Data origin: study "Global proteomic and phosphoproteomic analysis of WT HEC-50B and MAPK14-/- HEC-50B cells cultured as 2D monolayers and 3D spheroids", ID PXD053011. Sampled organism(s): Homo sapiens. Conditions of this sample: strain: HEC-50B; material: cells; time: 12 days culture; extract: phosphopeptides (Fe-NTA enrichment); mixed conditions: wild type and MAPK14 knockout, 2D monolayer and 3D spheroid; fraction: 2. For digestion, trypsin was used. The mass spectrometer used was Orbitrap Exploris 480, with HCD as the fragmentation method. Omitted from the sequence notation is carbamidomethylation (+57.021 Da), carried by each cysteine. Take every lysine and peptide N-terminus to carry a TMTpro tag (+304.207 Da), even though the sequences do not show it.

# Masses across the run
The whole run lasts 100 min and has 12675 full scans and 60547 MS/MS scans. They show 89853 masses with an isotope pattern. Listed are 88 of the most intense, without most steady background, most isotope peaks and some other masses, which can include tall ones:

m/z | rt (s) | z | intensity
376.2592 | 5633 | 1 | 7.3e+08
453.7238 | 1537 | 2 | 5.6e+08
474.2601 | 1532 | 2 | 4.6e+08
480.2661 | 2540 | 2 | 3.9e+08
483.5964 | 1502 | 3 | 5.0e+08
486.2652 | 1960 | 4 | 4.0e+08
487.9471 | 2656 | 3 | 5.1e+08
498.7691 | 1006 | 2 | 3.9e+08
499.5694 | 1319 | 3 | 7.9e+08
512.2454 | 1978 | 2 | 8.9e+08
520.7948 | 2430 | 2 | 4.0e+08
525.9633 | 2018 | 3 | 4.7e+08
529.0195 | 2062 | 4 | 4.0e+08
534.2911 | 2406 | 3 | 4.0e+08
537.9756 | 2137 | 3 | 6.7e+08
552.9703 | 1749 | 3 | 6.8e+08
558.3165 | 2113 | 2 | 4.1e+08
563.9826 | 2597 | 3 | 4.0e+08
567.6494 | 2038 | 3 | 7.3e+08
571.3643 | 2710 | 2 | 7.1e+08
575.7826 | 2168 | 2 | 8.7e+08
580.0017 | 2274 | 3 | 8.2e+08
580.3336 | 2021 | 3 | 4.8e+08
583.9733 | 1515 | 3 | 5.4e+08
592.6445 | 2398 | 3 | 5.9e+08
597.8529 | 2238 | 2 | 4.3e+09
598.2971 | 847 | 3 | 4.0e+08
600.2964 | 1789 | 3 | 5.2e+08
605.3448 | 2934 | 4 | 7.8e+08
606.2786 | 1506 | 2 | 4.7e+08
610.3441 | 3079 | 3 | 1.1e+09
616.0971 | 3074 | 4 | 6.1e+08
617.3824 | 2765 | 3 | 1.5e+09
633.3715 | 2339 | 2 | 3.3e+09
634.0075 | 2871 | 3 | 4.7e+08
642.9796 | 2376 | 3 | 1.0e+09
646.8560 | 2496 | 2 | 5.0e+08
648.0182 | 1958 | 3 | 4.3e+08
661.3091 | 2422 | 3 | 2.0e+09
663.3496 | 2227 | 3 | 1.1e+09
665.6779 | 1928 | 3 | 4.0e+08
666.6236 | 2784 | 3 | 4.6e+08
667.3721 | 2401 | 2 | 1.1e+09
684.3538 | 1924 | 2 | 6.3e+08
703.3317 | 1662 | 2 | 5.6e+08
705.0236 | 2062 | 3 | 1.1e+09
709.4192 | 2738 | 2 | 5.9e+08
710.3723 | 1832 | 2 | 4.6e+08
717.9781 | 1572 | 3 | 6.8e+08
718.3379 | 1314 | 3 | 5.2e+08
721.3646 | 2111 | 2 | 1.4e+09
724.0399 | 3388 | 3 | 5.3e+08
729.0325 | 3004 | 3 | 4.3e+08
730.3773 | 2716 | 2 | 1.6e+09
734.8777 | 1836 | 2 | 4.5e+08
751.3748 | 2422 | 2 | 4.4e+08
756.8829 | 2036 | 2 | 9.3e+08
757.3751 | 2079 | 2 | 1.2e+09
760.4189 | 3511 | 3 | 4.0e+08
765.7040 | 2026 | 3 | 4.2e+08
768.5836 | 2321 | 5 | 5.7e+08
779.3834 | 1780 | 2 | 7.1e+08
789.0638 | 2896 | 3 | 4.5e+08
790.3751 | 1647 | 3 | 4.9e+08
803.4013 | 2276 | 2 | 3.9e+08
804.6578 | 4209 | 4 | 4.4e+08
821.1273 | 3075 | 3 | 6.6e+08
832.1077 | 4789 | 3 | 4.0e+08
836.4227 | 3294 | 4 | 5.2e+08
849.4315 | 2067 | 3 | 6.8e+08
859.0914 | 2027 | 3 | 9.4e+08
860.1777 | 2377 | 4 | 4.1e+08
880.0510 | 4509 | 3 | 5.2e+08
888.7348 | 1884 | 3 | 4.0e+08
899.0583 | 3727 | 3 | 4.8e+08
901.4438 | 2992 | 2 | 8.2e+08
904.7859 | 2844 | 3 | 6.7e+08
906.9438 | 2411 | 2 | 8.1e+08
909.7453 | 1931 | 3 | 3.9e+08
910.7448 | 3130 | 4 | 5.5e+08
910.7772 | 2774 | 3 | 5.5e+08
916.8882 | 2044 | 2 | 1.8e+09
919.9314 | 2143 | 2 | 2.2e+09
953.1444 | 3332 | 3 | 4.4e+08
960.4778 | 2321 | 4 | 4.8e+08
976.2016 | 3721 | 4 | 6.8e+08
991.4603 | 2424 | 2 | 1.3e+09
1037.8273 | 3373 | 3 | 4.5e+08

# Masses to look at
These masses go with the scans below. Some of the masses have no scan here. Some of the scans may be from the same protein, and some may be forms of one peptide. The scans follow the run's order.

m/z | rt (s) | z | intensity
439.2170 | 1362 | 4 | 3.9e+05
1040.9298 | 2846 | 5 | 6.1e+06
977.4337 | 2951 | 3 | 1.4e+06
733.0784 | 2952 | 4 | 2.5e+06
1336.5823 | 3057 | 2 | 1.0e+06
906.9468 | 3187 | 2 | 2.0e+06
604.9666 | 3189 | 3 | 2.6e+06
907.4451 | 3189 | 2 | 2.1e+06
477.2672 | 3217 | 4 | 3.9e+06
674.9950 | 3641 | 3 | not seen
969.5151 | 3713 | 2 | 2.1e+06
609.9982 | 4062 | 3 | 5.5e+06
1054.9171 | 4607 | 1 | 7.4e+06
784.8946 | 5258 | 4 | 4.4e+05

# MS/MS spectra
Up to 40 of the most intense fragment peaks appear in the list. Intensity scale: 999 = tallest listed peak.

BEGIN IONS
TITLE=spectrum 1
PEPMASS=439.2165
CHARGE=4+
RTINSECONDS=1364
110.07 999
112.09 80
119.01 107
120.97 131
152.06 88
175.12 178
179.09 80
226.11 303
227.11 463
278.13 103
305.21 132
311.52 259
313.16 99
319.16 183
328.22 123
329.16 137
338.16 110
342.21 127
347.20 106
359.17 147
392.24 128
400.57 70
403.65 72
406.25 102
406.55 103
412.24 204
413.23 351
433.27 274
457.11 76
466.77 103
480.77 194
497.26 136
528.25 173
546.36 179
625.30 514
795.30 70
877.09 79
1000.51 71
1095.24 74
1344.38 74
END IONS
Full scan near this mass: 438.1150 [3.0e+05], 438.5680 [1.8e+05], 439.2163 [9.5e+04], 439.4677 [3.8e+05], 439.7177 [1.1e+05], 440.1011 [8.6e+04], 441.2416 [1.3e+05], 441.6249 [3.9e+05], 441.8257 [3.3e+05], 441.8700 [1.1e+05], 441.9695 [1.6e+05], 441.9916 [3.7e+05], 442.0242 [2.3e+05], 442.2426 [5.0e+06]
Labelled peaks: y1+ +R 175.12 | y3+ +HT 413.23 | y4+ +D 528.25 | y5+ +P 625.30 | y5++ 313.16 | b1+ +Q 433.27 | b2+ +L 546.36 | b3++ +H 342.21 | b5-H3PO4++ 412.24 | b6-H3PO4++ 480.77 | H immonium 110.07 | R-NH3 immonium 112.09 | intact tag 305.21
Match: QLHAS[Phospho]HAPDHTR
Chance of being right: 99%
Protein: Tumor necrosis factor alpha-induced protein 3 (TNFAIP3, P21580)

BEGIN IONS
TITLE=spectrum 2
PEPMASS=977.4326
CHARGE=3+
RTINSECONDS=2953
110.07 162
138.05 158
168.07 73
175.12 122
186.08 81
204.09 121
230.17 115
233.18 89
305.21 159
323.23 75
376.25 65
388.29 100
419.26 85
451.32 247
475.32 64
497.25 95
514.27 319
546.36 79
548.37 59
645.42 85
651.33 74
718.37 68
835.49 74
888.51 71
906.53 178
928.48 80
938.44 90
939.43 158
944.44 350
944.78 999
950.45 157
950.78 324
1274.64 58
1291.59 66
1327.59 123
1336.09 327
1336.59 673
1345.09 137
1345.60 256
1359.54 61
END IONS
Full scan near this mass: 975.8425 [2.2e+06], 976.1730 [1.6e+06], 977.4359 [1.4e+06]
Labelled peaks: y1+ +R 175.12 | y4+ +PNQ 514.27 | y5+ +H 651.33 | y7+ +CQ 939.43 | y10+ +CME 1359.54 | b1+ +N 419.26 | b3+ +IL 645.42 | y4-NH3+ 497.25 | precursor-H3PO4+++ 944.44 | H immonium 110.07 | intact tag 305.21 | precursor-H3PO4+++ isotope 944.78
Match: NILACRS[Phospho]EELCMECQHPNQR isolated at M+1
Chance of being right: 90%
Protein: Tumor necrosis factor alpha-induced protein 3 (TNFAIP3, P21580)

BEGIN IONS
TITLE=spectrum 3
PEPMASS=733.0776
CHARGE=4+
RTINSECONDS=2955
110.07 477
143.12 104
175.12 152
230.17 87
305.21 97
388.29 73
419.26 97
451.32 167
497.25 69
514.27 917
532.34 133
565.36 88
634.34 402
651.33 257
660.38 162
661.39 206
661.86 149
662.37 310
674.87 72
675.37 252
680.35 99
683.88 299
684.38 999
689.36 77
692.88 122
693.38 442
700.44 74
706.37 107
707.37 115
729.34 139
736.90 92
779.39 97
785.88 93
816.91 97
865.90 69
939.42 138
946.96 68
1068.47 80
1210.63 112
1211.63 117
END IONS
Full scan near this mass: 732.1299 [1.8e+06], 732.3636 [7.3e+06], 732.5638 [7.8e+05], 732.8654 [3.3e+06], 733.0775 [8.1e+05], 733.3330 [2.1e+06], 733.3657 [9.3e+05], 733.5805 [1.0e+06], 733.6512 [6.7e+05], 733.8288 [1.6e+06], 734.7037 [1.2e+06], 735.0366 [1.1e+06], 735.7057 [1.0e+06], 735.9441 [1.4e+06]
Labelled peaks: y1+ +R 175.12 | y4+ +PNQ 514.27 | y5+ +H 651.33 | y6+ +Q 779.39 | y7+ +C 939.42 | y8+ +E 1068.47 | b1+ +N 419.26 | b2+ +I 532.34 | b9++ 729.34 | b10++ +L 785.88 | b11++ +C 865.90 | y4-NH3+ 497.25 | b9-H3PO4++ 680.35 | b10-H3PO4++ 736.90 | b11-H3PO4++ 816.91 | b13-H3PO4++ 946.96 | H immonium 110.07 | intact tag 305.21
Match: NILACRS[Phospho]EELCMECQHPNQR
Chance of being right: 99%
Protein: Tumor necrosis factor alpha-induced protein 3 (TNFAIP3, P21580)

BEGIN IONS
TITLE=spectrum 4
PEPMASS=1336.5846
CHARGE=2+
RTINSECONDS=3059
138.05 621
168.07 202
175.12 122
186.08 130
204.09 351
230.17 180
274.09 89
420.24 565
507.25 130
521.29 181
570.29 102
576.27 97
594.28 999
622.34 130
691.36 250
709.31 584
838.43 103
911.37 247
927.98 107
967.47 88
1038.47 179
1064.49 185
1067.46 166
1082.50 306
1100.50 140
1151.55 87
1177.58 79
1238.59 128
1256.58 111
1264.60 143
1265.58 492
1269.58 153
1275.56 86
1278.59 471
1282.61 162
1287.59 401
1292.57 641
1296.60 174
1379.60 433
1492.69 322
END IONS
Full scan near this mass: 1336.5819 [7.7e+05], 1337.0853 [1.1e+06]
Labelled peaks: y1+ +R 175.12 | y5+ 507.25 | y6+ +S 594.28 | y7+ +D 709.31 | y9+ +SD 911.37 | y11+ +GV 1067.46 | y13+ +PQ 1292.57 | y14+ +S 1379.60 | y15+ +I 1492.69 | b1+ +D 420.24 | b2+ +T 521.29 | b3+ +T 622.34 | y6-H2O+ 576.27 | b4-H3PO4+ 691.36 | b5-H3PO4+ 838.43 | b6-H3PO4+ 967.47 | b7-H3PO4+ 1082.50 | b8-H2O+ 1275.56 | b9-H3PO4+ 1282.61 | precursor-H3PO4++ 1287.59
Match: DTTS[Phospho]FEDISPQGVSDDSSTGSR
Chance of being right: 95%
Protein: Girdin (CCDC88A, Q3V6T2)

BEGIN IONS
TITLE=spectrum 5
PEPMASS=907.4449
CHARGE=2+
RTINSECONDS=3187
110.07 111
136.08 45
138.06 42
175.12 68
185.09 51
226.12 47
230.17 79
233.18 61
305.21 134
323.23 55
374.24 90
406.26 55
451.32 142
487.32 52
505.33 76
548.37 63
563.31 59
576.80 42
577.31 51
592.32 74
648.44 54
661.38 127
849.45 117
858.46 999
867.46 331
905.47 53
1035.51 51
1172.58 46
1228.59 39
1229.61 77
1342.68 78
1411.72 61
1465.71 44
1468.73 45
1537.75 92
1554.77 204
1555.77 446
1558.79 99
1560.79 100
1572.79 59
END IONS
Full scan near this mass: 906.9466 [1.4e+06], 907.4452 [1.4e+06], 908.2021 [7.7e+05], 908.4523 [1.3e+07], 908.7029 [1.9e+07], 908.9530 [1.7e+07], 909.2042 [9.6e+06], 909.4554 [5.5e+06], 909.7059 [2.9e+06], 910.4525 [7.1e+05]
Labelled peaks: y1+ +R 175.12 | y5+ 563.31 | y8+ +VNE 905.47 | y11+ +GHE 1228.59 | b2-H3PO4+ 487.32 | b8-H3PO4++ 576.80 | H immonium 110.07 | intact tag 305.21 | b8-H3PO4++ isotope 577.31
Match: S[Phospho]LGHEVNELTSSR isolated at M+1
Chance of being right: 85%
Could also be: other 15%
Protein: Girdin (CCDC88A, Q3V6T2)

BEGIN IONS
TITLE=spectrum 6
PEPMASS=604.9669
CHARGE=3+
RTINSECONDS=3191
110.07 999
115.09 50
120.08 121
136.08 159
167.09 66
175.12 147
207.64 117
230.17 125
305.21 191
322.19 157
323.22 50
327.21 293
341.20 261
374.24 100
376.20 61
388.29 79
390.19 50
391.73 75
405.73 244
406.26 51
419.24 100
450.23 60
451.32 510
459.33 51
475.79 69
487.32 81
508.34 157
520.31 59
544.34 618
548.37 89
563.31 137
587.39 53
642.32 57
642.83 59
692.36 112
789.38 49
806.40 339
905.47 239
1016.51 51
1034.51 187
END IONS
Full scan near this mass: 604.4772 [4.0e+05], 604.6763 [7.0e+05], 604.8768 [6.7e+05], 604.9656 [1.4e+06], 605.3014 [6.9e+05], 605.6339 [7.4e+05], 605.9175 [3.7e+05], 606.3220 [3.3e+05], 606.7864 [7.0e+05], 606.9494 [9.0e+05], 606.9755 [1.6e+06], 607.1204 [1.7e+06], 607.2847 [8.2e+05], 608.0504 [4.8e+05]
Labelled peaks: y1+ +R 175.12 | y4+ +TSS 450.23 | y5+ +L 563.31 | y6+ +E 692.36 | y7+ +N 806.40 | y8+ +V 905.47 | y9+ +E 1034.51 | b3+ +S[Phospho]LG 642.32 | b4++ +H 390.19 | y7-NH3+ 789.38 | y9-H2O+ 1016.51 | b2-H3PO4+ 487.32 | b3-H3PO4+ 544.34 | b4-H3PO4++ 341.20 | b5-H3PO4++ 405.73 | H immonium 110.07 | intact tag 305.21
Match: S[Phospho]LGHEVNELTSSR
Chance of being right: 99%
Protein: Girdin (CCDC88A, Q3V6T2)

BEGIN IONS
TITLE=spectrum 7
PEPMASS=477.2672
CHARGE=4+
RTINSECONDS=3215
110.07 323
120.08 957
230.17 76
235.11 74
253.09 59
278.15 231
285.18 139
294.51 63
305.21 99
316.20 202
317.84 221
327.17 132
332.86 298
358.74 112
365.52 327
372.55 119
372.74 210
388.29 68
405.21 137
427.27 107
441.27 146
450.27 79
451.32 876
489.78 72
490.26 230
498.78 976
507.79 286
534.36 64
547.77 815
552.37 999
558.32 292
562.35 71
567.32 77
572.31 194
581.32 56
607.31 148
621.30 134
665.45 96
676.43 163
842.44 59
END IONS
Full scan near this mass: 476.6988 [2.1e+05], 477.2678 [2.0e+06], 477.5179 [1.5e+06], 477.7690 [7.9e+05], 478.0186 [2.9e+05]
Labelled peaks: y1+ +K 451.32 | y2+ +T 552.37 | y3+ +L 665.45 | b4+ 842.44 | b5++ +H 490.26 | b5+++ 327.17 | b6++ +D 547.77 | b6+++ 365.52 | b7++ +F 621.30 | y2-H2O+ 534.36 | b3-H3PO4++ 316.20 | b4-H3PO4++ 372.74 | b5-H3PO4++ 441.27 | b6-H3PO4++ 498.78 | b7-H3PO4++ 572.31 | internal HD 253.09 | H immonium 110.07 | F immonium 120.08 | intact tag 305.21
Match: RTS[Phospho]IHDFLTK
Chance of being right: 70%
Could also be: RT[Phospho]SIHDFLTK 25%
The doubt is over which residue is modified.
Protein: Girdin (CCDC88A, Q3V6T2)

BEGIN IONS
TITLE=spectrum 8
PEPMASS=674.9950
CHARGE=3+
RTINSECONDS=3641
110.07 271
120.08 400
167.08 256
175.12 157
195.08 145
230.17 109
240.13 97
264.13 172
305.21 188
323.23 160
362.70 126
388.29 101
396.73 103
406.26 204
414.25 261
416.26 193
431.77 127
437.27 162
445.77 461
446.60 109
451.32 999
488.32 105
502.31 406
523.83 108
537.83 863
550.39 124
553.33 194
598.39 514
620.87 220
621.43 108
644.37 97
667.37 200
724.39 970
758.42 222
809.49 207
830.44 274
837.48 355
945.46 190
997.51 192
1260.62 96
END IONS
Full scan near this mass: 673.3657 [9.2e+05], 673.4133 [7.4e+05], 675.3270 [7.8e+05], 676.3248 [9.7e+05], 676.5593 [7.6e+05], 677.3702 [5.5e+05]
Labelled peaks: y1+ +K 451.32 | y2+ +F 598.39 | y3+ +C 758.42 | b1+ +T 406.26 | b2+ +F 553.33 | b3+ +N 667.37 | b4+ +G 724.39 | b5+ +I 837.48 | b6+ +C 997.51 | a5+ 809.49 | F immonium 120.08 | intact tag 305.21
Match: TFNGICS[Phospho]TCFK
Chance of being right: 55%
Could also be: TFNGICST[Phospho]CFK 40%
The doubt is over which residue is modified.
Protein: Tumor necrosis factor alpha-induced protein 3 (TNFAIP3, P21580)

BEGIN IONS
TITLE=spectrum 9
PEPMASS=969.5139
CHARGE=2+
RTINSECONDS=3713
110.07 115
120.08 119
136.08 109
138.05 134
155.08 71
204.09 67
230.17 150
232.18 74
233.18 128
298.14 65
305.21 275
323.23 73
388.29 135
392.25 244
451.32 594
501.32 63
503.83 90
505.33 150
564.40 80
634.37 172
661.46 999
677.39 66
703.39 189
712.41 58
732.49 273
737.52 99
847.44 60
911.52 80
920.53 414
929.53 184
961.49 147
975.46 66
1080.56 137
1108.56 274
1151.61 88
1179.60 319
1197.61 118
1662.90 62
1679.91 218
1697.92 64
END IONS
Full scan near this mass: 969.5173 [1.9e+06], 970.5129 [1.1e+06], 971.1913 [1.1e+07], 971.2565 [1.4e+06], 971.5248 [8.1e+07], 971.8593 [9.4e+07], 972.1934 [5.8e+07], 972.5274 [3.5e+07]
Labelled peaks: y1+ +K 451.32 | y2+ +L 564.40 | y3+ +P 661.46 | y4+ +A 732.49 | b1+ +S 392.25 | b2+ +L 505.33 | b3+ +E 634.37 | b4-H3PO4+ 703.39 | b6-H3PO4+ 847.44 | b7-H3PO4+ 961.49 | b8-H3PO4+ 1108.56 | b9-H3PO4+ 1179.60 | precursor-H3PO4++ 920.53 | F immonium 120.08 | intact tag 305.21
Match: SLES[Phospho]GSNFAPLK
Chance of being right: 60%
Could also be: SLESGS[Phospho]NFAPLK 40%
The doubt is over which residue is modified.
Protein: Tumor necrosis factor alpha-induced protein 3 (TNFAIP3, P21580)

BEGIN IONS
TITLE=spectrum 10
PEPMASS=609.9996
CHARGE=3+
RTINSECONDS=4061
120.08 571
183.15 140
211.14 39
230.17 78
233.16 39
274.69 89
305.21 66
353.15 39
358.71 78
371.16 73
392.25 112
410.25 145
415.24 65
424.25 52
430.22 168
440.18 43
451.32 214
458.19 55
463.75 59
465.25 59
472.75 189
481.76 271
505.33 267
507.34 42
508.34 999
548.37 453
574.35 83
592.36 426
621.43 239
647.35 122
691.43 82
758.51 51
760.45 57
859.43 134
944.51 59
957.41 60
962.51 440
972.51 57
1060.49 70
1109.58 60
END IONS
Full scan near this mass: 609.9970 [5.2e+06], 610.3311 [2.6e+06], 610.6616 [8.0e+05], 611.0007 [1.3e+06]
Labelled peaks: y1+ +K 451.32 | y2+ +G 508.34 | y3+ +L 621.43 | b1+ +S 392.25 | b2+ +L 505.33 | b3+ +S 592.36 | b4+ +V 691.43 | b7+ +S[Phospho]SD 1060.49 | b3-H2O+ 574.35 | b5-H3PO4+ 760.45 | b7-H3PO4+ 962.51 | b8-H3PO4+ 1109.58 | F immonium 120.08 | intact tag 305.21
Match: SLSVS[Phospho]SDFLGK
Chance of being right: 70%
Could also be: SLSVSS[Phospho]DFLGK 25%
The doubt is over which residue is modified.
Protein: Girdin (CCDC88A, Q3V6T2)

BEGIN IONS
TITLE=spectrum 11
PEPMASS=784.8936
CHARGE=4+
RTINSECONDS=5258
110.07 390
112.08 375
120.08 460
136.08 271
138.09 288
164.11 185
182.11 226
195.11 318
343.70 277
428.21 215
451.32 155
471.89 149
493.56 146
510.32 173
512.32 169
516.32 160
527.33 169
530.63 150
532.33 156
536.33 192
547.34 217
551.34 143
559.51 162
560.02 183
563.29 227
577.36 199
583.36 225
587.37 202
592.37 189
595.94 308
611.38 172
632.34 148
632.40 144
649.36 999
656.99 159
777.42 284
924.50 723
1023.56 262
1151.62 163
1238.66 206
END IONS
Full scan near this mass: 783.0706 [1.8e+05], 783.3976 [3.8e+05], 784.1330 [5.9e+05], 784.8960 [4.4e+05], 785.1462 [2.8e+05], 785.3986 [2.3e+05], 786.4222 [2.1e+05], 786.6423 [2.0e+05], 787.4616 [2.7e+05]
Labelled peaks: y5+ 649.36 | y6+ +Q 777.42 | y7+ +F 924.50 | y8+ +V 1023.56 | y9+ +Q 1151.62 | y10+ +S 1238.66 | b9+++ 471.89 | b13+++ 595.94 | y5-NH3+ 632.34 | b5-H3PO4++ 428.21 | H immonium 110.07 | F immonium 120.08 | Y immonium 136.08
Match: RSS[Phospho]S[Phospho]APLIHGLSDLSQVFQPYTLR
Chance of being right: 30%
Could also be: RS[Phospho]SS[Phospho]APLIHGLSDLSQVFQPYTLR 30%; RS[Phospho]S[Phospho]SAPLIHGLSDLSQVFQPYTLR 25%; other 15%
The doubt is over which residue is modified.
Protein: PABIR family member 2 (PABIR2, Q7Z309)

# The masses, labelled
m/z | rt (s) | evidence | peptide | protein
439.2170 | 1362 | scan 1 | QLHAS[Phospho]HAPDHTR | TNFAIP3
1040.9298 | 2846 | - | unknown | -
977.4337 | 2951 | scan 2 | NILACRS[Phospho]EELCMECQHPNQR isolated at M+1 | TNFAIP3
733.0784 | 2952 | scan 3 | NILACRS[Phospho]EELCMECQHPNQR | TNFAIP3
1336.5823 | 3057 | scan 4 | DTTS[Phospho]FEDISPQGVSDDSSTGSR | CCDC88A
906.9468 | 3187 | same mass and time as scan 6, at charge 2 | S[Phospho]LGHEVNELTSSR | CCDC88A
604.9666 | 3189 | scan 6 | S[Phospho]LGHEVNELTSSR | CCDC88A
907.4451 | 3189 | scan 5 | S[Phospho]LGHEVNELTSSR isolated at M+1 | CCDC88A
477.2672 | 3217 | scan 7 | RTS[Phospho]IHDFLTK (site uncertain) | CCDC88A
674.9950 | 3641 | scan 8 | TFNGICS[Phospho]TCFK (site uncertain) | TNFAIP3
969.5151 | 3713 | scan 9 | SLES[Phospho]GSNFAPLK (site uncertain) | TNFAIP3
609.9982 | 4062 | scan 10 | SLSVS[Phospho]SDFLGK (site uncertain) | CCDC88A
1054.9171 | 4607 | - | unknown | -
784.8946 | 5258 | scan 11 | RSS[Phospho]S[Phospho]APLIHGLSDLSQVFQPYTLR (site uncertain) | PABIR2

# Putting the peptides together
- Scans 1, 2, 3, 8 and 9: 4 peptides of Tumor necrosis factor alpha-induced protein 3 (TNFAIP3, P21580). These scans cover residues 217-228, 503-514, 531-541 and 723-742 of its 790 residues.
- Scans 4, 5, 6, 7 and 10: 4 peptides of Girdin (CCDC88A, Q3V6T2). These scans cover residues 449-461, 1558-1579, 1713-1723 and 1818-1827 of its 1871 residues.